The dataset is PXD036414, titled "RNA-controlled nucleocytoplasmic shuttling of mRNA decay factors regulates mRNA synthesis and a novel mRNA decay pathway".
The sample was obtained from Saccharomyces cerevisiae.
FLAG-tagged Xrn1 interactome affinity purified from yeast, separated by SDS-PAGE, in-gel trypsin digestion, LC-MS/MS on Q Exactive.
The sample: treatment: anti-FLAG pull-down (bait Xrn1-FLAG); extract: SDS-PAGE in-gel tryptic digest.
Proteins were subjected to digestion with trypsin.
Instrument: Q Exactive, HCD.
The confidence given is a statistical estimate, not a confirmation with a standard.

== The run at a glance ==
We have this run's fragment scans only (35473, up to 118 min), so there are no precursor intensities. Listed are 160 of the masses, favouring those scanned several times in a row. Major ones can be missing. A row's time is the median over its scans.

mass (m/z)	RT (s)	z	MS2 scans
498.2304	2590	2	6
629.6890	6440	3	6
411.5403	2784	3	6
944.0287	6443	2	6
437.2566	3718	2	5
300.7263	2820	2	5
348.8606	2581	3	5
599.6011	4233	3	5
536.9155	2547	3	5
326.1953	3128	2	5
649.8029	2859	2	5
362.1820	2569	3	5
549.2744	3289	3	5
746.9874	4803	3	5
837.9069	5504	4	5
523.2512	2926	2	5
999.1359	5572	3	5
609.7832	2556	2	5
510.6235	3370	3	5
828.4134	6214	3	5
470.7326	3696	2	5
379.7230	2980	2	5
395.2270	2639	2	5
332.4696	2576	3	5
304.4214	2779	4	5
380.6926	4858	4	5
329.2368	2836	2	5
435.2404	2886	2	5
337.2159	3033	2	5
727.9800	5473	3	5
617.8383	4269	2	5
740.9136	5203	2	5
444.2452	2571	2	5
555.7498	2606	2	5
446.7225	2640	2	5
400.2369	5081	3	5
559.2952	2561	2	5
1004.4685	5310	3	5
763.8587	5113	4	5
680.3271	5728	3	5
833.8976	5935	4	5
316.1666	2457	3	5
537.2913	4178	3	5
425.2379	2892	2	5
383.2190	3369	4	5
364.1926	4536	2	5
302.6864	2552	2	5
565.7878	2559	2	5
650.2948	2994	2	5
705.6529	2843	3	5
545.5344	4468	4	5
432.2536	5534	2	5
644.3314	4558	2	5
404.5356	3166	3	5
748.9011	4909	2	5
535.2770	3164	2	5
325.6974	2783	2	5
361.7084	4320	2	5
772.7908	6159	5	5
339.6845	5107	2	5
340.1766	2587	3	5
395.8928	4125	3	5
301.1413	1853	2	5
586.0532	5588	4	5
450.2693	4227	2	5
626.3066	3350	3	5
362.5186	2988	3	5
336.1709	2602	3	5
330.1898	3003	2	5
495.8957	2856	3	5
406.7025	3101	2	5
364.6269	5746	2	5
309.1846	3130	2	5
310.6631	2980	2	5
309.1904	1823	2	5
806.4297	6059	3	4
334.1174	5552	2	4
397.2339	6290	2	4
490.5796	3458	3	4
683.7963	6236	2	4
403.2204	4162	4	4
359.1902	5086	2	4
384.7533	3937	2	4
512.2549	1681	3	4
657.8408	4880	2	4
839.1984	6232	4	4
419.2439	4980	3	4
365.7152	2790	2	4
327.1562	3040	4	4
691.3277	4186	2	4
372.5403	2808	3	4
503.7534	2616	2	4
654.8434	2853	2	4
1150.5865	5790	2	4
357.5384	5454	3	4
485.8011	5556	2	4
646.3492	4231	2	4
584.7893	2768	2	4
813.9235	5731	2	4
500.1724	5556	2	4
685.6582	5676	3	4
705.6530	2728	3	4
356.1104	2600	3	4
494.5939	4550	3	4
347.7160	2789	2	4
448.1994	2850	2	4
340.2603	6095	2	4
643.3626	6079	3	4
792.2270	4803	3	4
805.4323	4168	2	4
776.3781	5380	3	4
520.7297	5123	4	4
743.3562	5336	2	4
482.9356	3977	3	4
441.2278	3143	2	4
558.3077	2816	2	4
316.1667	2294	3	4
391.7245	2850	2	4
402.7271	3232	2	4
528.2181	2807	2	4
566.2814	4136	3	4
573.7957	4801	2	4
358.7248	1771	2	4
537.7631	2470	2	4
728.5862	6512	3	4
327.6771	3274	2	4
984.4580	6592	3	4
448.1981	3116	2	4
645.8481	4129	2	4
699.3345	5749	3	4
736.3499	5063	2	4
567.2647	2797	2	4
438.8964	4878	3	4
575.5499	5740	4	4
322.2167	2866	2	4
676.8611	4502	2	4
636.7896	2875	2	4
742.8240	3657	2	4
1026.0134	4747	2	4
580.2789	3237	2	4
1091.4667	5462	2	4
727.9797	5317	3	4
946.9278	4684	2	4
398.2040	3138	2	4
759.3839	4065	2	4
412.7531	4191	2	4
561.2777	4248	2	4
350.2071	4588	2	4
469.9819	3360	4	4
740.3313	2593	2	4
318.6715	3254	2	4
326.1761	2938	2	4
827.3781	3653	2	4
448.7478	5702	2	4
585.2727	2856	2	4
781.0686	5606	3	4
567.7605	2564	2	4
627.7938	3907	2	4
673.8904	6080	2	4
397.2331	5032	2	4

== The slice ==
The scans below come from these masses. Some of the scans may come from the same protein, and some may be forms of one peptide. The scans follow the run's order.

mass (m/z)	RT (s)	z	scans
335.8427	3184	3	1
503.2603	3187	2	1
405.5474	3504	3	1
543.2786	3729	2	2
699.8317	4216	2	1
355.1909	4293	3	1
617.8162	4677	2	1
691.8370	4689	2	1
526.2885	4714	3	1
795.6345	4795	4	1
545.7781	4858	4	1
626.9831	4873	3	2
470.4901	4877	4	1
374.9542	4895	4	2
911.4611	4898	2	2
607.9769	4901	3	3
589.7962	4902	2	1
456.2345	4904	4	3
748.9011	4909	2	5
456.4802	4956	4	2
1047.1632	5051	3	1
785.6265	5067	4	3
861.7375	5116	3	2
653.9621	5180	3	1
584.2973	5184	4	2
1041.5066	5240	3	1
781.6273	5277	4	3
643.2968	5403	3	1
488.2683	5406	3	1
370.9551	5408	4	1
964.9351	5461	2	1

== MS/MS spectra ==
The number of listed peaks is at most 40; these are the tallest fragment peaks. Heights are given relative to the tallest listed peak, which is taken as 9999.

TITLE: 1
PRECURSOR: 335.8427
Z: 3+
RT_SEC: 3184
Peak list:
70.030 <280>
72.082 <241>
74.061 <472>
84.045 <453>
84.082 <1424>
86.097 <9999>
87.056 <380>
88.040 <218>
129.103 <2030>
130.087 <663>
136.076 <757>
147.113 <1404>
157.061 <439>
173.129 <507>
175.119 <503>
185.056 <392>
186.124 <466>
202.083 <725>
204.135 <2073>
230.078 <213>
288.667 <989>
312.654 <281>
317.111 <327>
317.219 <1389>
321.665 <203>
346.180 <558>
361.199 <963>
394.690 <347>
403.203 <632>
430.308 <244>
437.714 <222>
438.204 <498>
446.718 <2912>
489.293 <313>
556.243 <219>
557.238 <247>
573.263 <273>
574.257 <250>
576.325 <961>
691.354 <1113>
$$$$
Peptide: ISNDSKWR
Chance of being right: 0.99
Matched peaks: 84.082 = imm. K-NH3, 86.097 = imm. L/I, 87.056 = imm. N, 88.040 = imm. D, 173.129 = a2, 175.119 = y1, 202.083 = int. SN, 230.078 = int. ND, 288.667 = y4++, 317.111 = int. SND, 346.180 = y5++, 361.199 = y2, 394.690 = y6-NH3++, 403.203 = y6++, 437.714 = y7-H2O++, 438.204 = y7-NH3++, 446.718 = y7++, 489.293 = y3, 576.325 = y4, 691.354 = y5

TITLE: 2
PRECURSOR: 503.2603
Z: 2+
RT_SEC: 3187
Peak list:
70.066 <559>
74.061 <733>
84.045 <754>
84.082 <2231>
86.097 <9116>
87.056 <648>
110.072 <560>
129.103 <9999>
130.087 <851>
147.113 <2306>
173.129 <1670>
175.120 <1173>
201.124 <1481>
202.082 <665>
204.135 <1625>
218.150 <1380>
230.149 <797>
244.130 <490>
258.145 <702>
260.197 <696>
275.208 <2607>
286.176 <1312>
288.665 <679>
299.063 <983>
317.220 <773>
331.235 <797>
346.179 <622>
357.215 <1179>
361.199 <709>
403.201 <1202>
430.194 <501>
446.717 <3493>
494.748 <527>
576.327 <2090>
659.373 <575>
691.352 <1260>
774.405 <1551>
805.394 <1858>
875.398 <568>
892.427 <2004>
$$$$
Same neutral mass as scan 1, in a different charge state and at about the same time. The peaks in common include scan 1's y1, y2, y4, y4++, y5, y5++, y6++ and y7++.
Peptide: ISNDSKWR
Chance of being right: 0.99
Matched peaks: 84.082 = imm. K-NH3, 86.097 = imm. L/I, 87.056 = imm. N, 173.129 = a2, 175.120 = y1, 201.124 = b2, 202.082 = int. SN, 288.665 = y4++, 346.179 = y5++, 361.199 = y2, 403.201 = y6++, 430.194 = b4, 446.717 = y7++, 494.748 = parent-NH3++, 576.327 = y4, 691.352 = y5, 805.394 = y6, 875.398 = y7-NH3, 892.427 = y7

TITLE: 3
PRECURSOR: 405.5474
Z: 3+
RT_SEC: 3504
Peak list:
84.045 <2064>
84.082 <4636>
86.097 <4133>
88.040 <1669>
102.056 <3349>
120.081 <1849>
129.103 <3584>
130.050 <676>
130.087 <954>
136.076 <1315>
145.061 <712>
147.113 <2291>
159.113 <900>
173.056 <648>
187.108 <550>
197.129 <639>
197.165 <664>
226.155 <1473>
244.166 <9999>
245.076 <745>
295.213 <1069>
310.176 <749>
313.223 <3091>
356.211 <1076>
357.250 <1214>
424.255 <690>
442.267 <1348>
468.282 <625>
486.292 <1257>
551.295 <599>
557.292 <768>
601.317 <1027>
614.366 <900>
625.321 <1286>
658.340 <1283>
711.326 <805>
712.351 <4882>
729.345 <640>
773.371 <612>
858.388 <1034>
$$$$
Peptide: KAIEN(+0.98)GDEIPK
Chance of being right: 0.99
Matched peaks: 84.045 = imm. E-H2O, 84.082 = imm. K-NH3, 86.097 = imm. L/I, 88.040 = imm. D, 102.056 = imm. E, 129.103 = y1-H2O, 130.087 = y1-NH3, 145.061 = int. N(+0.98)G-CO, 147.113 = y1, 173.056 = int. N(+0.98)G, 226.155 = y2-H2O, 244.166 = y2, 245.076 = int. EN(+0.98), 295.213 = b3-H2O, 313.223 = b3, 357.250 = y3, 424.255 = b4-H2O, 442.267 = b4, 468.282 = y4-H2O, 486.292 = y4, 557.292 = b5, 601.317 = y5, 658.340 = y6, 711.326 = b7-H2O, 729.345 = b7, 773.371 = y7, 858.388 = b8

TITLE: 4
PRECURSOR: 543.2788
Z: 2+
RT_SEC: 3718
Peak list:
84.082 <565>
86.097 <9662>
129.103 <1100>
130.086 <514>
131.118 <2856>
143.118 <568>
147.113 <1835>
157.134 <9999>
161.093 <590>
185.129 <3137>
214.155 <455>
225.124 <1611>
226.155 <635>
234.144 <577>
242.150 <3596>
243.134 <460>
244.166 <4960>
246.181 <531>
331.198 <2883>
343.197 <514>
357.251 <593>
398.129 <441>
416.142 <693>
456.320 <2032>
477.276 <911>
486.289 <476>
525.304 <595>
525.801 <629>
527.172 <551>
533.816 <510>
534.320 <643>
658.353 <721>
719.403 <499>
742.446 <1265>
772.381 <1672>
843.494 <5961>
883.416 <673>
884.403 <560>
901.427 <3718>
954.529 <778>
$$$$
Compared with scan 3, the neutral mass is about 129.08 Da lighter. Recurring here: that scan's y1, y2, y3 and y4.
Peptide: AIENGDEIPK
Chance of being right: 0.99
Matched peaks: 84.082 = imm. K-NH3, 86.097 = imm. L/I, 129.103 = y1-H2O, 130.086 = y1-NH3, 147.113 = y1, 157.134 = a2, 185.129 = b2, 225.124 = int. IE-H2O, 226.155 = y2-H2O, 243.134 = int. IE, 244.166 = y2, 357.251 = y3, 416.142 = int. ENGD, 486.289 = y4, 772.381 = y7, 883.416 = y8-H2O, 884.403 = y8-NH3, 901.427 = y8
Probable co-eluting peptide: LQTGQTPIVK, 2+, precursor 542.82. Ions: 242.150 = b2, 246.181 = y2, 343.197 = b3, 456.320 = y4, 742.446 = y7, 843.494 = y8

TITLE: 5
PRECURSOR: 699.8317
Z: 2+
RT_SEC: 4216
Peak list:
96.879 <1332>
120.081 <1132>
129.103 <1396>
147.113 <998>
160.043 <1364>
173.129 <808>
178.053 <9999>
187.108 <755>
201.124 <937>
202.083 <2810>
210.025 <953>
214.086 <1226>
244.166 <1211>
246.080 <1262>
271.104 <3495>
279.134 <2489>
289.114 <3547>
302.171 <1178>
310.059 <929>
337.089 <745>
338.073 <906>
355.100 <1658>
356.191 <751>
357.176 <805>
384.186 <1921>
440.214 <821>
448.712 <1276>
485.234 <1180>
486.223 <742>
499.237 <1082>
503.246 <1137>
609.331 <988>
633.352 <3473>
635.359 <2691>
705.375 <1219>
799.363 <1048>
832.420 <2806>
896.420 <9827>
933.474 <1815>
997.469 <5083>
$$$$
Peptide: SNSITPGTEFM(+15.99)AK
Chance of being right: 0.98
Matched peaks: 120.081 = imm. F, 129.103 = y1-H2O, 147.113 = y1, 201.124 = y2-NH3, 202.083 = b2, 271.104 = b3-H2O, 289.114 = b3, 302.171 = int. SIT, 357.176 = int. TPGT, 384.186 = b4-H2O, 448.712 = y8++, 485.234 = b5-H2O, 486.223 = b5-NH3, 499.237 = y9++, 503.246 = b5, 799.363 = y7, 832.420 = y8-CH4SO, 896.420 = y8, 933.474 = y9-CH4SO, 997.469 = y9

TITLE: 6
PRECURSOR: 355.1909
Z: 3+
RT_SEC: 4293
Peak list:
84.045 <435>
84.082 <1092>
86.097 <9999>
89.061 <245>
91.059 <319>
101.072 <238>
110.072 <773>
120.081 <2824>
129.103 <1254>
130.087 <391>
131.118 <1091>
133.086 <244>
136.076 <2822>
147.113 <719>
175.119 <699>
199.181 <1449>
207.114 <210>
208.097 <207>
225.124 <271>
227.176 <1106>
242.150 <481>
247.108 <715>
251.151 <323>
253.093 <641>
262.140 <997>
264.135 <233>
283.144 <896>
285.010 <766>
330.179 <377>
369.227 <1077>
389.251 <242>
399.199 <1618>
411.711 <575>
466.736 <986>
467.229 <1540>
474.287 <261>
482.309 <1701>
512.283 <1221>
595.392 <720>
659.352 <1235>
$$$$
Peptide: LQYFIHDK
Chance of being right: 0.99
Matched peaks: 84.045 = imm. Q-NH3, 84.082 = imm. K-NH3, 86.097 = imm. L/I, 101.072 = imm. Q, 110.072 = imm. H, 120.081 = imm. F, 129.103 = y1-H2O, 130.087 = y1-NH3, 136.076 = imm. Y, 147.113 = y1, 225.124 = b2-NH3, 242.150 = b2, 251.151 = int. IH, 253.093 = int. HD, 262.140 = y2, 330.179 = y5++, 399.199 = y3, 411.711 = y6++, 466.736 = y7-H2O++, 467.229 = y7-NH3++, 512.283 = y4, 659.352 = y5

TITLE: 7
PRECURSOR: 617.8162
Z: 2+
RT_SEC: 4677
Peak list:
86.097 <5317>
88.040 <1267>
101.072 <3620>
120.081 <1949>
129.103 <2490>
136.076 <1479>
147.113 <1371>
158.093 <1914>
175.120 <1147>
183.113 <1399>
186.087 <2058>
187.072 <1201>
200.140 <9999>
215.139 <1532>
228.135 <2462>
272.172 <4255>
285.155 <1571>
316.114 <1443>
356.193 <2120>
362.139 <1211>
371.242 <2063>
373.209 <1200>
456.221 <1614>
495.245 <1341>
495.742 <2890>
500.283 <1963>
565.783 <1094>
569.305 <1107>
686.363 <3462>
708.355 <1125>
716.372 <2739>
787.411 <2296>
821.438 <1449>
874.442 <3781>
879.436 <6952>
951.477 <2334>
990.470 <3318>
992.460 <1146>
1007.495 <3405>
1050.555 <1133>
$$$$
Peptide: NLQYFIH(+57.02)DK
Chance of being right: 0.45
Other possibilities: NLQYFIHD(+57.02)K (confidence 0.30)
Matched peaks (top candidate): 86.097 = imm. L/I, 88.040 = imm. D, 101.072 = imm. Q, 120.081 = imm. F, 129.103 = y1-H2O, 136.076 = imm. Y, 147.113 = y1, 200.140 = a2, 228.135 = b2, 285.155 = y4++, 356.193 = b3, 456.221 = y3, 495.245 = y7-H2O++, 495.742 = y7-NH3++, 569.305 = y4, 716.372 = y5, 879.436 = y6, 990.470 = y7-NH3, 1007.495 = y7

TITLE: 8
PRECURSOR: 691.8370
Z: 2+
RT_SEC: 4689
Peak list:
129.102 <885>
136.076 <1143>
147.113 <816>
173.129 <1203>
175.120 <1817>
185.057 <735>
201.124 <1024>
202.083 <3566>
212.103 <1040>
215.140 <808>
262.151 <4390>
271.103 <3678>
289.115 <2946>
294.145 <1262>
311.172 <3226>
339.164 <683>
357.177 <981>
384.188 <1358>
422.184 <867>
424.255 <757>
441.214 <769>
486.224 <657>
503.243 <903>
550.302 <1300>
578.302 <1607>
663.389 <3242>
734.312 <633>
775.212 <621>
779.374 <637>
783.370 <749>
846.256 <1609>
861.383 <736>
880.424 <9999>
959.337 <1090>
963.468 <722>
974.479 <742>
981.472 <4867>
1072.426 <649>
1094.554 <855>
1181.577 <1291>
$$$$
Relative to scan 5, this peptide measures about 15.99 Da lighter. Shared peaks include scan 5's b2, b3, b5 and y1. Shifted by that mass: scan 5's y7 to 783.370, y8 to 880.424, y9 to 981.472.
Peptide: SNSITPGTEFMAK
Chance of being right: 0.99
Matched peaks: 129.102 = y1-H2O, 147.113 = y1, 185.057 = b2-NH3, 201.124 = y2-NH3, 202.083 = b2, 215.140 = int. IT, 271.103 = b3-H2O, 289.115 = b3, 357.177 = int. TPGT, 384.188 = b4-H2O, 486.224 = b5-NH3, 503.243 = b5, 783.370 = y7, 880.424 = y8, 963.468 = y9-H2O, 981.472 = y9, 1094.554 = y10, 1181.577 = y11

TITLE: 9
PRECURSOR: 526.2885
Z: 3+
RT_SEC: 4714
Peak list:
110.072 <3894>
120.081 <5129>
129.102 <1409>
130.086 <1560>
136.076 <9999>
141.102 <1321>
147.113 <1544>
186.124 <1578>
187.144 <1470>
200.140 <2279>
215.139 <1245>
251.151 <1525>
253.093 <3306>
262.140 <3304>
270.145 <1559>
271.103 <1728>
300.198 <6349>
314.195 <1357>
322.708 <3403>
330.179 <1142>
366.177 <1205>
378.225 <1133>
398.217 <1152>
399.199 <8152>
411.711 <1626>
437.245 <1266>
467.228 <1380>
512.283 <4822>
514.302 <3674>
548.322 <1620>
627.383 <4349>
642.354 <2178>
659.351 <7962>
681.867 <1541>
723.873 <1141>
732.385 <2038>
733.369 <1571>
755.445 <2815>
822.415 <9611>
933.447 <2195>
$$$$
Compared with scan 6, this peptide measures about 513.29 Da heavier. Shared peaks include scan 6's y1, y2, y3, y4, y5, y5++ and y6++. Moved by the same mass: that scan's b2 to 755.445 (b6 here).
Peptide: LTK(+57.02)NLQYFIHDK
Chance of being right: 0.75
Matched peaks: 110.072 = imm. H, 120.081 = imm. F, 129.102 = y1-H2O, 130.086 = y1-NH3, 136.076 = imm. Y, 147.113 = y1, 187.144 = a2, 215.139 = b2, 251.151 = int. IH, 253.093 = int. HD, 262.140 = y2, 314.195 = b5++, 330.179 = y5++, 366.177 = int. IHD, 378.225 = b6++, 398.217 = int. FIH, 399.199 = y3, 411.711 = y6++, 467.228 = y7-NH3++, 512.283 = y4, 514.302 = b4, 627.383 = b5, 659.351 = y5, 681.867 = y10++, 723.873 = y11-NH3++, 732.385 = y11++, 755.445 = b6, 822.415 = y6, 933.447 = y7-NH3

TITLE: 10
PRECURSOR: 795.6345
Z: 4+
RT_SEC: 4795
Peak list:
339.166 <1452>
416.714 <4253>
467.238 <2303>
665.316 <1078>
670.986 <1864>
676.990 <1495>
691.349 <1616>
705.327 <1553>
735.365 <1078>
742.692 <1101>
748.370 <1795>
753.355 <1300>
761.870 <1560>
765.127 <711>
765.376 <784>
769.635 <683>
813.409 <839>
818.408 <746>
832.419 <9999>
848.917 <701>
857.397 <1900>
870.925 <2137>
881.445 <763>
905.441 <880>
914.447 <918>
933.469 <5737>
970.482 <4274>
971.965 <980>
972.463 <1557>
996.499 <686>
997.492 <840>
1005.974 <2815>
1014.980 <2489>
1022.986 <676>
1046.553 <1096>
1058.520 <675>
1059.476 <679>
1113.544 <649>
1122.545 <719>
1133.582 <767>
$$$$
Peptide: KAIENGDEIPKGEPFDSNSITPGTEFM(+57.02)AK
Chance of being right: 0.20
Other possibilities: KAIENGDEIPKGEPFDSNSITPGTE(+57.02)FMAK (confidence 0.15)
Matched peaks (top candidate): 676.990 = b19+++, 691.349 = b13++, 748.370 = b21+++, 813.409 = b15++, 857.397 = b8, 870.925 = b16++, 905.441 = b17-H2O++, 914.447 = b17++, 970.482 = b9, 1005.974 = b19-H2O++, 1014.980 = b19++, 1113.544 = b21-NH3++, 1133.582 = y10-H2O

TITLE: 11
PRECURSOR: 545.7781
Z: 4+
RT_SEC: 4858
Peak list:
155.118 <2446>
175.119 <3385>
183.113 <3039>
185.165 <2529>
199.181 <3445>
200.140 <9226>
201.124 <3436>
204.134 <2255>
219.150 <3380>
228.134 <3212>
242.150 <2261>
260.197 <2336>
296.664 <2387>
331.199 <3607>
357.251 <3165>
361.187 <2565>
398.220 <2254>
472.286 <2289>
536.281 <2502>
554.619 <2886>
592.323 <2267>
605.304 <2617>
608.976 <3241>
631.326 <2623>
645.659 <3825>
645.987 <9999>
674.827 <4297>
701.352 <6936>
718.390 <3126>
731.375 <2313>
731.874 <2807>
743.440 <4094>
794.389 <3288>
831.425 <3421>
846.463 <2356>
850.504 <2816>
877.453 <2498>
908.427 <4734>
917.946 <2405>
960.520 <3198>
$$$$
Peptide: NLQYFIHDKISNDSKW(+15.99)R
Chance of being right: 0.40
Matched peaks: 175.119 = y1, 200.140 = a2, 228.134 = b2, 296.664 = y4++, 398.220 = int. FIH, 554.619 = y13+++, 592.323 = y4, 608.976 = y14+++, 701.352 = y11++, 831.425 = y13++, 908.427 = y7

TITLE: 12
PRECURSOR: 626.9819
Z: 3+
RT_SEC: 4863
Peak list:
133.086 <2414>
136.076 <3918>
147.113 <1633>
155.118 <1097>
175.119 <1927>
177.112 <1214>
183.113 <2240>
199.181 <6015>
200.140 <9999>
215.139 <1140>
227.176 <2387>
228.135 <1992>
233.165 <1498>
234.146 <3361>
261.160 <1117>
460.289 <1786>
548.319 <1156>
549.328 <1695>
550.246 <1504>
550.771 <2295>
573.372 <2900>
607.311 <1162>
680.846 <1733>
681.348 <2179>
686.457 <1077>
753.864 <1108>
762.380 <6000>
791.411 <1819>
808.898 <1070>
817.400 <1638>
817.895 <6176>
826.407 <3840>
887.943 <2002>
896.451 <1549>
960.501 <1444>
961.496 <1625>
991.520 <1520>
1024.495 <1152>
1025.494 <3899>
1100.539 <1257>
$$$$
Peptide: NLQYFIHDK(+57.02)ISNDSK
Chance of being right: 0.30
Other possibilities: NLQYFIH(+57.02)DKISNDSK (confidence 0.25); NLQYFIHD(+57.02)KISNDSK (confidence 0.15)
Matched peaks (top candidate): 136.076 = imm. Y, 147.113 = y1, 200.140 = a2, 228.135 = b2, 233.165 = int. FI-CO, 234.146 = y2, 261.160 = int. FI, 550.246 = y5, 550.771 = y9++, 607.311 = y10++, 680.846 = y11++, 681.348 = y11++ isotope, 753.864 = y12-NH3++, 762.380 = y12++, 817.400 = y13-H2O++, 817.895 = y13-NH3++, 826.407 = y13++, 1100.539 = y9

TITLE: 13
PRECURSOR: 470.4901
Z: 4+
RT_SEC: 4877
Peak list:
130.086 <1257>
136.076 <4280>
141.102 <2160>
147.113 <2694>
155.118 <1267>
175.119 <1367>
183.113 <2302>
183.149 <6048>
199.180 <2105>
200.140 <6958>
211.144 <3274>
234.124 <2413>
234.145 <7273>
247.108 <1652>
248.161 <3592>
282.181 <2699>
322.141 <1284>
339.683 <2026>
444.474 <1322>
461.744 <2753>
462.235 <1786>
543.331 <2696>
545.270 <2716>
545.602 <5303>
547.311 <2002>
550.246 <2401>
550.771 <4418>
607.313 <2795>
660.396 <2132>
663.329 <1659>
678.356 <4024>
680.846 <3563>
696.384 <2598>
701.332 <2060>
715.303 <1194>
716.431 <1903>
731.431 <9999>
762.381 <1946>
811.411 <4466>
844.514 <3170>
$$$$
Peptide: NLQYFIHDK(+57.02)ISNDSK
Chance of being right: 0.30
Other possibilities: NLQYFIH(+57.02)DKISNDSK (confidence 0.25); NLQYFIHD(+57.02)KISNDSK (confidence 0.15)
Matched peaks (top candidate): 130.086 = y1-NH3, 136.076 = imm. Y, 147.113 = y1, 200.140 = a2, 234.145 = y2, 550.246 = y5, 550.771 = y9++, 607.313 = y10++, 663.329 = y6, 680.846 = y11++, 762.381 = y12++

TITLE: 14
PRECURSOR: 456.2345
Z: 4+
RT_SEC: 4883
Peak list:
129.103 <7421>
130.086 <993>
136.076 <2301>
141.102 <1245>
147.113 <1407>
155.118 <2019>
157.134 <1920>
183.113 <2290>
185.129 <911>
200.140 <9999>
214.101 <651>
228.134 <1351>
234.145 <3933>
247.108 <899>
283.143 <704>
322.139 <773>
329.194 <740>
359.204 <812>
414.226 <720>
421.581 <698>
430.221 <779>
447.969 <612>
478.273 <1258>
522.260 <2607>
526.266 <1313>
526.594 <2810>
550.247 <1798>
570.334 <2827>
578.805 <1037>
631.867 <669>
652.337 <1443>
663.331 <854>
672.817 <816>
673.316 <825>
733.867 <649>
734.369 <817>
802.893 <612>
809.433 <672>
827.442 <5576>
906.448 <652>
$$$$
Peptide: NLQYFIHDKISNDSK
Chance of being right: 0.99
Matched peaks: 129.103 = y1-H2O, 130.086 = y1-NH3, 136.076 = imm. Y, 147.113 = y1, 200.140 = a2, 228.134 = b2, 234.145 = y2, 522.260 = y9++, 550.247 = y5, 578.805 = y10++, 652.337 = y11++, 663.331 = y6, 733.867 = y12++, 734.369 = y12++ isotope, 906.448 = y8

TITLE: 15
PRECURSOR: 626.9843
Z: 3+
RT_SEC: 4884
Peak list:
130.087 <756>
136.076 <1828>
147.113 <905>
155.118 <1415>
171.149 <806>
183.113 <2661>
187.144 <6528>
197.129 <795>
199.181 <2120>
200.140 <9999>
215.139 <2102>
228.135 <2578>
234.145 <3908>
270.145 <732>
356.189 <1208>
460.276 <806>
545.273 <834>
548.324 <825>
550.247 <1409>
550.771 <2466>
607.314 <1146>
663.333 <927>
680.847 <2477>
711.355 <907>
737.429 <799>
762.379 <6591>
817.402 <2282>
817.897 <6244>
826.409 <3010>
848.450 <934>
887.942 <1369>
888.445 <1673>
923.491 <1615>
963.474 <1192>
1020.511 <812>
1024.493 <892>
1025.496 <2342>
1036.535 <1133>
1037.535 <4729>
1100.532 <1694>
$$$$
Compared with scan 14, this peptide measures about 57.02 Da heavier. Recurring here: that scan's b2, y1, y2, y5 and y6. Shifted by that mass, divided by the ion's charge: that scan's y8 to 963.474, y9++ to 550.771, y10++ to 607.314, y11++ to 680.847, y12++ to 762.379.
Peptide: NLQYFIHDK(+57.02)ISNDSK
Chance of being right: 0.85
Matched peaks: 130.087 = y1-NH3, 136.076 = imm. Y, 147.113 = y1, 200.140 = a2, 228.135 = b2, 234.145 = y2, 356.189 = b3, 550.247 = y5, 550.771 = y9++, 607.314 = y10++, 663.333 = y6, 680.847 = y11++, 762.379 = y12++, 817.402 = y13-H2O++, 817.897 = y13-NH3++, 826.409 = y13++, 848.450 = y7, 963.474 = y8, 1100.532 = y9

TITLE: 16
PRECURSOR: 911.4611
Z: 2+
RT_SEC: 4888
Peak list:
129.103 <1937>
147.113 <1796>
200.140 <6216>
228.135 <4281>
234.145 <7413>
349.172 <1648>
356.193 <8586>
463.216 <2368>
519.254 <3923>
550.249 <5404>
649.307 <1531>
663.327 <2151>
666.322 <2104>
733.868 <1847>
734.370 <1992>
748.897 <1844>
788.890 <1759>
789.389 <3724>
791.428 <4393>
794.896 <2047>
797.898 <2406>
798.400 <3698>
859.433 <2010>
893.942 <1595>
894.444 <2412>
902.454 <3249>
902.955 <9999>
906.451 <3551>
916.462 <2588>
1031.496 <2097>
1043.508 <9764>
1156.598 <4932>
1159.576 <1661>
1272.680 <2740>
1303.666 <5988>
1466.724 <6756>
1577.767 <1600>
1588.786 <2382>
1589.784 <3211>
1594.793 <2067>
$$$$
Same neutral mass as scan 14, at another charge and at about the same time. The peaks in common include scan 14's b2, y1, y2, y5, y6, y8 and y12++.
Peptide: NLQYFIHDKISNDSK
Chance of being right: 0.99
Matched peaks: 129.103 = y1-H2O, 147.113 = y1, 200.140 = a2, 228.135 = b2, 234.145 = y2, 349.172 = y3, 356.193 = b3, 463.216 = y4, 519.254 = b4, 550.249 = y5, 649.307 = b5-NH3, 663.327 = y6, 666.322 = b5, 733.868 = y12++, 734.370 = y12++ isotope, 788.890 = y13-H2O++, 789.389 = y13-NH3++, 791.428 = y7, 794.896 = b13++, 797.898 = y13++, 798.400 = y13++ isotope, 902.454 = parent-H2O++, 902.955 = parent-NH3++, 906.451 = y8, 916.462 = b7, 1031.496 = b8, 1043.508 = y9, 1156.598 = y10, 1159.576 = b9, 1272.680 = b10, 1303.666 = y11, 1466.724 = y12, 1577.767 = y13-NH3, 1588.786 = b13, 1589.784 = b13 isotope, 1594.793 = y13

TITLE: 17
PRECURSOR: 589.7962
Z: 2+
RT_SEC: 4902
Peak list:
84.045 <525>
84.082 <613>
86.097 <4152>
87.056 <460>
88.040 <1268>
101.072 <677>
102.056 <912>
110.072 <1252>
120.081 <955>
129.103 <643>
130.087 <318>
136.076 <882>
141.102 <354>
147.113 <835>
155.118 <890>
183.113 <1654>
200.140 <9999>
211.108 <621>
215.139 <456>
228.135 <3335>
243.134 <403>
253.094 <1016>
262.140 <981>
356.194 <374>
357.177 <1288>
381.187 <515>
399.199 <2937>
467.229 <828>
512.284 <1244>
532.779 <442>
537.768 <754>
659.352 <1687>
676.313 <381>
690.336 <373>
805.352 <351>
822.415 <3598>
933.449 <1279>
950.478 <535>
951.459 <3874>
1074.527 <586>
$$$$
Compared with scan 6, this peptide measures about 115.03 Da heavier. Shared peaks include that scan's y1, y2, y3, y4 and y5. Shifted by that mass: that scan's b2 to 357.177 (b3 here).
Peptide: NLQ(+0.98)YFIHDK
Chance of being right: 0.99
Matched peaks: 84.082 = imm. K-NH3, 86.097 = imm. L/I, 87.056 = a1, 88.040 = imm. D, 110.072 = imm. H, 120.081 = imm. F, 129.103 = y1-H2O, 130.087 = y1-NH3, 136.076 = imm. Y, 147.113 = y1, 200.140 = a2, 211.108 = b2-NH3, 215.139 = int. LQ(+0.98)-CO, 228.135 = b2, 243.134 = int. LQ(+0.98), 253.094 = int. HD, 262.140 = y2, 357.177 = b3, 381.187 = y3-H2O, 399.199 = y3, 467.229 = y7-H2O++, 512.284 = y4, 532.779 = y8++, 659.352 = y5, 822.415 = y6, 933.449 = y7-H2O, 951.459 = y7

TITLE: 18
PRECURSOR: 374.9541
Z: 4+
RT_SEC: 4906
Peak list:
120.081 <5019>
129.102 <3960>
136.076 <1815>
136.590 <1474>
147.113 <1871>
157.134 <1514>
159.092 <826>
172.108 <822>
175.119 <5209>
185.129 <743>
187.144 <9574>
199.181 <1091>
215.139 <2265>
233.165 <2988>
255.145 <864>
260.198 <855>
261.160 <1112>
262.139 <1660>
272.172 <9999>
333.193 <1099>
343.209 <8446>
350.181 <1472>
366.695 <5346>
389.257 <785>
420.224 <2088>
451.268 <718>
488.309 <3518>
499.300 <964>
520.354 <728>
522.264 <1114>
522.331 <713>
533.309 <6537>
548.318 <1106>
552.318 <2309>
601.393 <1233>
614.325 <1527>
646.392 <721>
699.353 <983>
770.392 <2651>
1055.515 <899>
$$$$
Peptide: KIFYM(+15.99)AIDGVAPR
Chance of being right: 0.99
Matched peaks: 120.081 = imm. F, 136.076 = imm. Y, 136.590 = y2++, 157.134 = int. AI-CO, 172.108 = y3++, 175.119 = y1, 185.129 = int. AI, 233.165 = int. IF-CO, 255.145 = y2-NH3, 261.160 = int. IF, 272.172 = y2, 343.209 = y3, 350.181 = b5++, 389.257 = b3, 499.300 = y5, 552.318 = b4, 614.325 = y6, 699.353 = b5, 770.392 = b6, 1055.515 = b9

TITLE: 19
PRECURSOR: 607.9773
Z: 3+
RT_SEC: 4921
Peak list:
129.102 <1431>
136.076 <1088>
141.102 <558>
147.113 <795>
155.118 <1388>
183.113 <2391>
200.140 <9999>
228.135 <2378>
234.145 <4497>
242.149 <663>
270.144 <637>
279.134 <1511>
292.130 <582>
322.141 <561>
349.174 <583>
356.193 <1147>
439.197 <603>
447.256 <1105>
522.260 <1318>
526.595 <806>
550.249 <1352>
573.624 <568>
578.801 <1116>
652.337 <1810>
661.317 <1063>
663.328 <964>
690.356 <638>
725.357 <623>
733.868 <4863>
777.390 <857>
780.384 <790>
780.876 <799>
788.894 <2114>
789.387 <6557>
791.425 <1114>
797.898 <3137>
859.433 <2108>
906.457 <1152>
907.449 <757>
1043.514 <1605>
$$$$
Same neutral mass as scan 14, in a different charge state. Recurring here: that scan's y2, y5, y6, y8, y9++, y10++, y11++ and y12++.
Peptide: NLQYFIHDKISNDSK
Chance of being right: 0.99
Matched peaks: 129.102 = y1-H2O, 136.076 = imm. Y, 147.113 = y1, 200.140 = a2, 228.135 = b2, 234.145 = y2, 242.149 = int. LQ, 292.130 = int. QY, 349.174 = y3, 356.193 = b3, 439.197 = int. QYF, 522.260 = y9++, 550.249 = y5, 578.801 = y10++, 652.337 = y11++, 663.328 = y6, 725.357 = y12-NH3++, 733.868 = y12++, 788.894 = y13-H2O++, 789.387 = y13-NH3++, 791.425 = y7, 797.898 = y13++, 906.457 = y8, 1043.514 = y9

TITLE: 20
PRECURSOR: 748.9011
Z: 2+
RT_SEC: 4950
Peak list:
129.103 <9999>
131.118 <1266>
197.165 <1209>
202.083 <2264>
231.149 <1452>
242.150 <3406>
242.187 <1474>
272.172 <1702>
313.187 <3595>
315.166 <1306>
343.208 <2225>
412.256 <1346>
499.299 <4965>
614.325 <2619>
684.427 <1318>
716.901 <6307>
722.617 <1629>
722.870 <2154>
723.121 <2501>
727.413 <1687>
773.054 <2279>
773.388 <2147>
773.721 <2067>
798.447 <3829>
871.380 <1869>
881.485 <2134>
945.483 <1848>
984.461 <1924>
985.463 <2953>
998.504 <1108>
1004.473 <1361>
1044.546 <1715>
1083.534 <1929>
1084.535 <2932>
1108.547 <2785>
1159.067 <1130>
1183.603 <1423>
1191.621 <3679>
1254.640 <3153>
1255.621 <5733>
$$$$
Same neutral mass as scan 18, in a different charge state. Recurring here: that scan's y2, y3, y5 and y6.
Peptide: KIFYM(+15.99)AIDGVAPR
Chance of being right: 0.99
Matched peaks: 242.187 = b2, 272.172 = y2, 343.208 = y3, 499.299 = y5, 614.325 = y6, 716.901 = parent-CH4SO++, 727.413 = y7, 798.447 = y8, 881.485 = y9-CH4SO, 945.483 = y9, 998.504 = b8, 1044.546 = y10-CH4SO, 1108.547 = y10, 1191.621 = y11-CH4SO, 1255.621 = y11

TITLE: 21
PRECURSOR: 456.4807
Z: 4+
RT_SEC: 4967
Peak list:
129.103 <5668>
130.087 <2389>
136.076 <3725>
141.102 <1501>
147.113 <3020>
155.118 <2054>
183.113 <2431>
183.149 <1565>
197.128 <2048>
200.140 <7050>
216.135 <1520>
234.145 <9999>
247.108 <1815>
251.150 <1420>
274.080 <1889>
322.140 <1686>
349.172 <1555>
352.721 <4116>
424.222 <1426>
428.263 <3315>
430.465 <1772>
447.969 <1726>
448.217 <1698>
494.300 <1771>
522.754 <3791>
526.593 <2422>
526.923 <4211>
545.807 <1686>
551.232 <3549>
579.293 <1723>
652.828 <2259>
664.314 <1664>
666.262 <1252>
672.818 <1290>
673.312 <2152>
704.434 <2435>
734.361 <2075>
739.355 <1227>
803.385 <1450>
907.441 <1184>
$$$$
Against scan 19, the neutral mass is about 0.98 Da heavier. The peaks in common include scan 19's y1, y2 and y3. Shifted by that mass, divided by the ion's charge: that scan's y5 to 551.232, y6 to 664.314, y8 to 907.441, y9++ to 522.754, y10++ to 579.293.
Peptide: NLQYFIHDKISN(+0.98)DSK
Chance of being right: 0.98
Matched peaks: 129.103 = y1-H2O, 130.087 = y1-NH3, 136.076 = imm. Y, 147.113 = y1, 200.140 = a2, 216.135 = y2-H2O, 234.145 = y2, 251.150 = int. IH, 349.172 = y3, 424.222 = int. YFI, 522.754 = y9++, 551.232 = y5, 579.293 = y10++, 652.828 = y11++, 664.314 = y6, 734.361 = y12++, 907.441 = y8

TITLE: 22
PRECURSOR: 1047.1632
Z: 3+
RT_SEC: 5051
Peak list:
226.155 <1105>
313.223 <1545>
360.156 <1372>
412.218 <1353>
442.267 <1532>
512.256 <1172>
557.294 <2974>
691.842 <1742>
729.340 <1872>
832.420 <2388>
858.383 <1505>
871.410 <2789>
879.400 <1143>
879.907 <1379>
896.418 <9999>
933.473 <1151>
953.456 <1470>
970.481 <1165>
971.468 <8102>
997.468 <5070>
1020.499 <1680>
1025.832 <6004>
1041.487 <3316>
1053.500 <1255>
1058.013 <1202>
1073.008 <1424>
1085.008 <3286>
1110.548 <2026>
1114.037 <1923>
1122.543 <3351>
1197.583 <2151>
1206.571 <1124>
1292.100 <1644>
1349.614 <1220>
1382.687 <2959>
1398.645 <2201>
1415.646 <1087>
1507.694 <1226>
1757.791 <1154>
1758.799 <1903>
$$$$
Relative to scan 3, the neutral mass is about 1924.85 Da heavier. The peaks in common include scan 3's b3, b4, b5, b7 and b8.
Peptide: KAIEN(+0.98)GDEIPKGEPFDSNSITPGTEFM(+15.99)AK
Chance of being right: 0.90
Matched peaks: 226.155 = int. PK, 313.223 = b3, 360.156 = int. PFD, 412.218 = int. PKGE, 442.267 = b4, 512.256 = y4, 557.294 = b5, 691.842 = b13++, 729.340 = b7, 832.420 = y8-CH4SO, 858.383 = b8, 871.410 = b16++, 879.400 = y16++, 879.907 = y16++ isotope, 896.418 = y8, 933.473 = y9-CH4SO, 953.456 = b9-H2O, 971.468 = b9, 997.468 = y9, 1025.832 = parent-CH4SO+++, 1041.487 = parent-NH3+++, 1085.008 = y20++, 1110.548 = y10, 1114.037 = b21-NH3++, 1122.543 = b21++, 1197.583 = y11, 1292.100 = y24++, 1349.614 = y25++, 1382.687 = b13, 1398.645 = y13, 1757.791 = y16, 1758.799 = y16 isotope

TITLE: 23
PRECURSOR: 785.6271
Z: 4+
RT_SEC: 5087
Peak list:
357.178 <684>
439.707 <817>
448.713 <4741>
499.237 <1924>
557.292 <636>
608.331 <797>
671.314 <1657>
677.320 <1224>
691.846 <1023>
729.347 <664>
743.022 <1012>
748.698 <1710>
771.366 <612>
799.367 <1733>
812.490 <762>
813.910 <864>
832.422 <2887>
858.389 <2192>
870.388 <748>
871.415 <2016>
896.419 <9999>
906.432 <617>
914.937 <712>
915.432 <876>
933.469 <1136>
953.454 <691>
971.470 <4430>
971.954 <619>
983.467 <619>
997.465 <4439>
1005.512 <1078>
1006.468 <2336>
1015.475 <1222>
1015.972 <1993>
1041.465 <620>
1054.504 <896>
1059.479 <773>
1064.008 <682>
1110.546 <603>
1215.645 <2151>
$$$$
The same neutral mass as scan 22, at another charge. The peaks in common include that scan's b7, b8, b9, b13++, b16++, y8, y9 and y10.
Peptide: KAIEN(+0.98)GDEIPKGEPFDSNSITPGTEFM(+15.99)AK
Chance of being right: 0.85
Matched peaks: 357.178 = int. TPGT, 439.707 = y8-H2O++, 448.713 = y8++, 499.237 = y9++, 557.292 = b5, 677.320 = b19+++, 691.846 = b13++, 729.347 = b7, 748.698 = b21+++, 799.367 = y7, 813.910 = b15++, 832.422 = y8-CH4SO, 858.389 = b8, 870.388 = y16-H2O++, 871.415 = b16++, 896.419 = y8, 906.432 = b17-NH3++, 914.937 = b17++, 915.432 = b17++ isotope, 933.469 = y9-CH4SO, 953.454 = b9-H2O, 971.470 = b9, 971.954 = b18++, 997.465 = y9, 1006.468 = b19-H2O++, 1015.475 = b19++, 1015.972 = b19++ isotope, 1110.546 = y10

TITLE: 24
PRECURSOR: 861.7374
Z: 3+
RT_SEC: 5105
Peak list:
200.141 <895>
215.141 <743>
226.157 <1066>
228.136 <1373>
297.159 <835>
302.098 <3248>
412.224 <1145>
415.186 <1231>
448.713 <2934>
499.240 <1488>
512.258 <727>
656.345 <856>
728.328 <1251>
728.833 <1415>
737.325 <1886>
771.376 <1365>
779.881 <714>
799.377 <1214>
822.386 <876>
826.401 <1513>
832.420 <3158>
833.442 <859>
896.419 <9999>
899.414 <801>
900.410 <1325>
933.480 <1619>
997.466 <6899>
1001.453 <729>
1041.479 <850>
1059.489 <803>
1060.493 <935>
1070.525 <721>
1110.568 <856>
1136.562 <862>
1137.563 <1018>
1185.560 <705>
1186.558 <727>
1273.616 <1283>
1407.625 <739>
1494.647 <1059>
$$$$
Against scan 5, the neutral mass is about 1184.54 Da heavier. The peaks in common include scan 5's y7, y8, y8++, y9 and y9++.
Peptide: GDEIPKGEPFDSNSITPGTEFM(+15.99)AK
Chance of being right: 0.90
Matched peaks: 200.141 = y2-H2O, 215.141 = int. IT, 226.157 = int. PK, 302.098 = b3, 412.224 = int. PKGE, 415.186 = b4, 448.713 = y8++, 499.240 = y9++, 512.258 = y4, 656.345 = int. PKGEPF, 728.328 = b14-H2O++, 728.833 = b14-NH3++, 737.325 = b14++, 799.377 = y7, 822.386 = y15-NH3++, 826.401 = b8, 896.419 = y8, 933.480 = y9-CH4SO, 997.466 = y9, 1070.525 = b10, 1110.568 = y10, 1185.560 = b11, 1186.558 = b11 isotope

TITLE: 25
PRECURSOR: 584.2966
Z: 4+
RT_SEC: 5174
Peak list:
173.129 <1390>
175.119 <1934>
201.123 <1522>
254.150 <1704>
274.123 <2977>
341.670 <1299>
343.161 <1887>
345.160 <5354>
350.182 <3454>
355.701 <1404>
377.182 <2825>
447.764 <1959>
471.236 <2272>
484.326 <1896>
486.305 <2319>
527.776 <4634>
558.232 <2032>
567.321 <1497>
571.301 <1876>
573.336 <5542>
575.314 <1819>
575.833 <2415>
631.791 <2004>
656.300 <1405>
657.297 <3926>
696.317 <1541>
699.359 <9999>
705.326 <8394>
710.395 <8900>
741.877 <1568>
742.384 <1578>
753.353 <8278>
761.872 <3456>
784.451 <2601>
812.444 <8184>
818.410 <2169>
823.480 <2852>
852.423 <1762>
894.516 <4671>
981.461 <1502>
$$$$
Peptide: WREVQIIFSGHEVPGEGEHK
Chance of being right: 0.90
Matched peaks: 254.150 = int. VPG, 341.670 = b5-NH3++, 350.182 = b5++, 377.182 = y7++, 571.301 = b4, 631.791 = y12++, 656.300 = y6, 696.317 = y13-H2O++, 699.359 = b5, 705.326 = y13++, 741.877 = b12++, 742.384 = b12++ isotope, 753.353 = y7, 761.872 = y14++, 784.451 = a6, 812.444 = b6, 818.410 = y15++, 852.423 = y8, 981.461 = y9

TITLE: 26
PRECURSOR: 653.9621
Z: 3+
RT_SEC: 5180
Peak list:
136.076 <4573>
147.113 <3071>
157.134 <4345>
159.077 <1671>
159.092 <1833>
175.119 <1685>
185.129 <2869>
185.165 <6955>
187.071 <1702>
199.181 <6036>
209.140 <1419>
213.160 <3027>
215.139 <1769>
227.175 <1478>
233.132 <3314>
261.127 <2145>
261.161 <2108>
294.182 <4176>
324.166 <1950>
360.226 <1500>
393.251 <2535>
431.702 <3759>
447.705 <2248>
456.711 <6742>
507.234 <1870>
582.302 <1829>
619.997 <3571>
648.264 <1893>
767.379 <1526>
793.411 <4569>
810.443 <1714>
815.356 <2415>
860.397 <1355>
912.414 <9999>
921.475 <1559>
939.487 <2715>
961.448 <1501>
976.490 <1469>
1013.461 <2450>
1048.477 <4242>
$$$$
Peptide: GEPFDSNSITPGTEFM(+31.99)AK
Chance of being right: 0.40
Matched peaks: 147.113 = y1, 159.077 = a2, 187.071 = b2, 447.705 = y8-H2O++, 456.711 = y8++, 507.234 = y9++, 648.264 = int. PFDSNS, 815.356 = y7, 912.414 = y8, 1013.461 = y9

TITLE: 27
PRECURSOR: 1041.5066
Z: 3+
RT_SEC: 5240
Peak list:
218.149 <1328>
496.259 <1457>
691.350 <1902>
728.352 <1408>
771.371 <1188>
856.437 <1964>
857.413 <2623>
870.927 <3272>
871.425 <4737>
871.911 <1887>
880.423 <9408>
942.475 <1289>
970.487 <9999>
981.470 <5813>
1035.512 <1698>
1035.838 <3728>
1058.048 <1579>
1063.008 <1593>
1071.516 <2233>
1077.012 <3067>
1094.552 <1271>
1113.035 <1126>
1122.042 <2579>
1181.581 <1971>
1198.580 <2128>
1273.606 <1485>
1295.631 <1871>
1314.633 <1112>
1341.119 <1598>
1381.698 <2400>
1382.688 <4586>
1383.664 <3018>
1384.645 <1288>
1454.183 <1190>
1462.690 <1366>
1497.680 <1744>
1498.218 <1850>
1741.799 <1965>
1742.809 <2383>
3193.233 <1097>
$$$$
Against scan 8, the neutral mass is about 1739.84 Da heavier. Recurring here: that scan's y8, y9, y10 and y11.
Peptide: KAIENGDEIPKGEPFDSNSITPGTEFMAK
Chance of being right: 0.99
Matched peaks: 218.149 = y2, 496.259 = y4, 691.350 = b13++, 728.352 = b7, 857.413 = b8, 870.927 = b16++, 871.425 = y16++, 880.423 = y8, 970.487 = b9, 981.470 = y9, 1035.512 = parent-H2O+++, 1035.838 = parent-NH3+++, 1063.008 = b20-NH3++, 1071.516 = b20++, 1077.012 = y20++, 1094.552 = y10, 1113.035 = b21-H2O++, 1122.042 = b21++, 1181.581 = y11, 1295.631 = y12, 1341.119 = y25++, 1381.698 = b13, 1382.688 = y13, 1497.680 = y14, 1741.799 = y16, 1742.809 = y16 isotope

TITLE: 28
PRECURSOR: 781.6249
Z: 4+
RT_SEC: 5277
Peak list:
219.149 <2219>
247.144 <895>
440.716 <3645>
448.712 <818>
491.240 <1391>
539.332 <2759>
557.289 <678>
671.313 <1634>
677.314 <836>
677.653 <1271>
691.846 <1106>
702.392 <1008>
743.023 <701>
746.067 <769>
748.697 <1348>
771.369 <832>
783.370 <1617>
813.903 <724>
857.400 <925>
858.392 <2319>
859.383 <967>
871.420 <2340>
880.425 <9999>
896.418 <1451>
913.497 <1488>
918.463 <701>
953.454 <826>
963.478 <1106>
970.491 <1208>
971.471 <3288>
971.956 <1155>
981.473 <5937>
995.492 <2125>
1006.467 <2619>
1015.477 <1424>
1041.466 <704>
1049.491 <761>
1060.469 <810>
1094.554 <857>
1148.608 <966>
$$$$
Against scan 27, this peptide measures about 0.97 Da heavier. The peaks in common include scan 27's y8, y9 and y10. Moved by the same mass, divided by the ion's charge: scan 27's b8 to 858.392, b9 to 971.471, b13++ to 691.846, b16++ to 871.420.
Peptide: KAIEN(+0.98)GDEIPKGEPFDSNSITPGTEFMAK
Chance of being right: 0.80
Matched peaks: 440.716 = y8++, 491.240 = y9++, 557.289 = b5, 677.314 = b19+++, 677.653 = b19+++ isotope, 691.846 = b13++, 748.697 = b21+++, 783.370 = y7, 813.903 = b15++, 858.392 = b8, 871.420 = b16++, 880.425 = y8, 953.454 = b9-H2O, 971.471 = b9, 971.956 = b18++, 981.473 = y9, 1006.467 = b19-H2O++, 1015.477 = b19++, 1094.554 = y10

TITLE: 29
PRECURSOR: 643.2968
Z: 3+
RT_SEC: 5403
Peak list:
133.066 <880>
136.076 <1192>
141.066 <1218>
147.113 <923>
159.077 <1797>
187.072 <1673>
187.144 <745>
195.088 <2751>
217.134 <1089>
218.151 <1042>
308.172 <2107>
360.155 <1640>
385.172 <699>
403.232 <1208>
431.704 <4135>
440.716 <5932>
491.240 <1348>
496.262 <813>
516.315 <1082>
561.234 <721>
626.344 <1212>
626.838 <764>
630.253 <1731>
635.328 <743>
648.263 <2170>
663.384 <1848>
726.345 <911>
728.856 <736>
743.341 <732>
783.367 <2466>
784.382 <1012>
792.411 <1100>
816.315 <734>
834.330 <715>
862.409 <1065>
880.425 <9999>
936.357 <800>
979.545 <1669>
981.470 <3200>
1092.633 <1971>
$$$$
Compared with scan 8, the neutral mass is about 545.21 Da heavier. The peaks in common include scan 8's y1, y7, y8 and y9. Moved by the same mass: that scan's b3 to 834.330 (b8 here).
Peptide: GEPFDSNSITPGTEFMAK
Chance of being right: 0.99
Matched peaks: 147.113 = y1, 159.077 = a2, 187.072 = b2, 218.151 = y2, 360.155 = int. PFD, 385.172 = int. PGTE, 440.716 = y8++, 491.240 = y9++, 496.262 = y4, 561.234 = int. PFDSN, 648.263 = int. PFDSNS, 726.345 = y6, 783.367 = y7, 816.315 = b8-H2O, 834.330 = b8, 862.409 = y8-H2O, 880.425 = y8, 981.470 = y9

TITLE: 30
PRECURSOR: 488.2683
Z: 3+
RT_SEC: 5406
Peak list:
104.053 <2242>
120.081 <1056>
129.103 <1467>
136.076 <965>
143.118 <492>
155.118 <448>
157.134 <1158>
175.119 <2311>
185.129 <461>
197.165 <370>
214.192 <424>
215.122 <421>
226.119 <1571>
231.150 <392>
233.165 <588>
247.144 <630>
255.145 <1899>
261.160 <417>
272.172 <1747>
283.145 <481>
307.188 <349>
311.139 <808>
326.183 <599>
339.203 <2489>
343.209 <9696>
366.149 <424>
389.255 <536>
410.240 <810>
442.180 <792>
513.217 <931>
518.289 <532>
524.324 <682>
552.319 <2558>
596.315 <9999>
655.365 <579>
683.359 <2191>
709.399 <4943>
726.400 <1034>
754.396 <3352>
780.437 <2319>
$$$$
Relative to scan 18, this peptide measures about 34.00 Da lighter. Shared peaks include that scan's b3, b4, y1, y2 and y3.
Peptide: KIFYMAID(-18.01)GVAPR
Chance of being right: 0.85
Matched peaks: 104.053 = imm. M, 120.081 = imm. F, 136.076 = imm. Y, 157.134 = int. AI-CO, 175.119 = y1, 185.129 = int. AI, 214.192 = a2, 233.165 = int. IF-CO, 255.145 = y2-NH3, 261.160 = int. IF, 272.172 = y2, 283.145 = int. FY-CO, 311.139 = int. FY, 326.183 = y3-NH3, 343.209 = y3, 366.149 = int. YMA, 389.255 = b3, 442.180 = int. FYM, 513.217 = int. FYMA, 524.324 = a4, 552.319 = b4, 596.315 = y6, 655.365 = a5, 683.359 = b5, 709.399 = y7, 726.400 = a6, 754.396 = b6, 780.437 = y8

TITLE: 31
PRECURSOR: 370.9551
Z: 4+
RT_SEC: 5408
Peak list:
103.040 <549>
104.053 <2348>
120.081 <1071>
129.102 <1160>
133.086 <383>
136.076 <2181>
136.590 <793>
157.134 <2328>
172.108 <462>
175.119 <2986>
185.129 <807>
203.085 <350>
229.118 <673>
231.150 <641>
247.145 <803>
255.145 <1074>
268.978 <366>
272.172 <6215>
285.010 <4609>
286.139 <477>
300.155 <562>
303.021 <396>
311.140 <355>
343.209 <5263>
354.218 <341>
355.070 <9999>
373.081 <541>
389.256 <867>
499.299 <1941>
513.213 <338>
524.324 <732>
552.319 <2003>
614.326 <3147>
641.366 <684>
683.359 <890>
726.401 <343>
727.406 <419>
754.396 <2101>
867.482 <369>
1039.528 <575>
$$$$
Against scan 18, this peptide measures about 16.00 Da lighter. Recurring here: that scan's b4, y1, y2, y2++, y3, y3++, y5 and y6. Shifted by that mass: that scan's b5 to 683.359, b6 to 754.396, b9 to 1039.528.
Peptide: KIFYMAIDGVAPR
Chance of being right: 0.99
Matched peaks: 104.053 = imm. M, 120.081 = imm. F, 136.076 = imm. Y, 136.590 = y2++, 157.134 = int. AI-CO, 172.108 = y3++, 175.119 = y1, 185.129 = int. AI, 203.085 = int. MA, 229.118 = int. ID, 255.145 = y2-NH3, 272.172 = y2, 286.139 = int. IDG, 300.155 = int. AID, 311.140 = int. FY, 343.209 = y3, 389.256 = b3, 499.299 = y5, 513.213 = int. FYMA, 524.324 = a4, 552.319 = b4, 614.326 = y6, 683.359 = b5, 726.401 = a6, 727.406 = y7, 754.396 = b6, 867.482 = b7, 1039.528 = b9

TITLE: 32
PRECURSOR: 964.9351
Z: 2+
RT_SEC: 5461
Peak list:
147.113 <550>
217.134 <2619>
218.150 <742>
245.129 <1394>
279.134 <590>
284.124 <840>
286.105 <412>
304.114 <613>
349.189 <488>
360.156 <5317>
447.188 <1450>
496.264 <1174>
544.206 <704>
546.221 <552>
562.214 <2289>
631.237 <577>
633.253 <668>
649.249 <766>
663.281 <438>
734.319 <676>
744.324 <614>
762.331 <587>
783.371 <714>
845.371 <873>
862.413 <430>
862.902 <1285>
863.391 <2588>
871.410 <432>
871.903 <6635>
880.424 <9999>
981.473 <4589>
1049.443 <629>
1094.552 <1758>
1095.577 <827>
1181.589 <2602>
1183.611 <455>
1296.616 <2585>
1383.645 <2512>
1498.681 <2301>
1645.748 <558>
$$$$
Against scan 29, this peptide measures about 0.99 Da heavier. The peaks in common include scan 29's y1, y2, y4, y7, y8 and y9.
Peptide: GEPFDSN(+0.98)SITPGTEFMAK
Chance of being right: 0.99
Matched peaks: 147.113 = y1, 217.134 = int. PF-CO, 218.150 = y2, 245.129 = int. PF, 284.124 = b3, 349.189 = y3, 360.156 = int. PFD, 447.188 = int. PFDS, 496.264 = y4, 546.221 = b5, 562.214 = int. PFDSN(+0.98), 633.253 = b6, 649.249 = int. PFDSN(+0.98)S, 663.281 = int. PGTEFM, 783.371 = y7, 862.413 = y8-H2O, 862.902 = y16-H2O++, 863.391 = y8-NH3, 871.903 = y16++, 880.424 = y8, 981.473 = y9, 1049.443 = b10, 1094.552 = y10, 1181.589 = y11, 1296.616 = y12, 1383.645 = y13, 1498.681 = y14, 1645.748 = y15

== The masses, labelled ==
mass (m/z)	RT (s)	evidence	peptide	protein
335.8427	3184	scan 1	ISNDSKWR	XRN1
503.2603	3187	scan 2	ISNDSKWR	XRN1
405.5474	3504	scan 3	KAIEN(+0.98)GDEIPK	XRN1
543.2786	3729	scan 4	AIENGDEIPK	XRN1
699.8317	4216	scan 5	SNSITPGTEFM(+15.99)AK	XRN1
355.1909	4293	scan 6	LQYFIHDK	XRN1
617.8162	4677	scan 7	NLQYFIH(+57.02)DK (only a guess)	XRN1, if the peptide is right
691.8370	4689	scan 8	SNSITPGTEFMAK	XRN1
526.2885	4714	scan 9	LTK(+57.02)NLQYFIHDK (uncertain)	XRN1, if the peptide is right
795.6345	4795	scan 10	KAIENGDEIPKGEPFDSNSITPGTEFM(+57.02)AK (only a guess)	XRN1, if the peptide is right
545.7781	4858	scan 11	NLQYFIHDKISNDSKW(+15.99)R (only a guess)	XRN1, if the peptide is right
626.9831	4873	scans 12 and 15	NLQYFIHDK(+57.02)ISNDSK	XRN1
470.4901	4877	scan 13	NLQYFIHDK(+57.02)ISNDSK (only a guess)	XRN1, if the peptide is right
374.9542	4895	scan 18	KIFYM(+15.99)AIDGVAPR	XRN1
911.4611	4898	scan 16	NLQYFIHDKISNDSK	XRN1
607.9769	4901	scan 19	NLQYFIHDKISNDSK	XRN1
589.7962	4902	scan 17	NLQ(+0.98)YFIHDK	XRN1
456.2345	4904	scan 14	NLQYFIHDKISNDSK	XRN1
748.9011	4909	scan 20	KIFYM(+15.99)AIDGVAPR	XRN1
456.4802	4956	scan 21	NLQYFIHDKISN(+0.98)DSK	XRN1
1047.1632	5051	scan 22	KAIEN(+0.98)GDEIPKGEPFDSNSITPGTEFM(+15.99)AK	XRN1
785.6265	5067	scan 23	KAIEN(+0.98)GDEIPKGEPFDSNSITPGTEFM(+15.99)AK	XRN1
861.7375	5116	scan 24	GDEIPKGEPFDSNSITPGTEFM(+15.99)AK	XRN1
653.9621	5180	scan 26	GEPFDSNSITPGTEFM(+31.99)AK (only a guess)	XRN1, if the peptide is right
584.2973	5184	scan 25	WREVQIIFSGHEVPGEGEHK	XRN1
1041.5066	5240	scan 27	KAIENGDEIPKGEPFDSNSITPGTEFMAK	XRN1
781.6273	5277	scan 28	KAIEN(+0.98)GDEIPKGEPFDSNSITPGTEFMAK (uncertain)	XRN1, if the peptide is right
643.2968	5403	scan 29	GEPFDSNSITPGTEFMAK	XRN1
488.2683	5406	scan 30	KIFYMAID(-18.01)GVAPR	XRN1
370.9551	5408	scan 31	KIFYMAIDGVAPR	XRN1
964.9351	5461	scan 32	GEPFDSN(+0.98)SITPGTEFMAK	XRN1

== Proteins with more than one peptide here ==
- Scans 1, 2, 3, 4, 5, 6, 8, 14, 15, 16, 17, 18, 19, 20, 21, 22, 23, 24, 25, 27, 29, 30, 31 and 32: 12 peptides of 5'-3' exoribonuclease 1 (XRN1, P22147). These scans cover residues 79-91, 114-142 and 146-180 of its 1528 residues. Scans 7, 9, 10, 11, 12, 13, 26 and 28 may belong here too.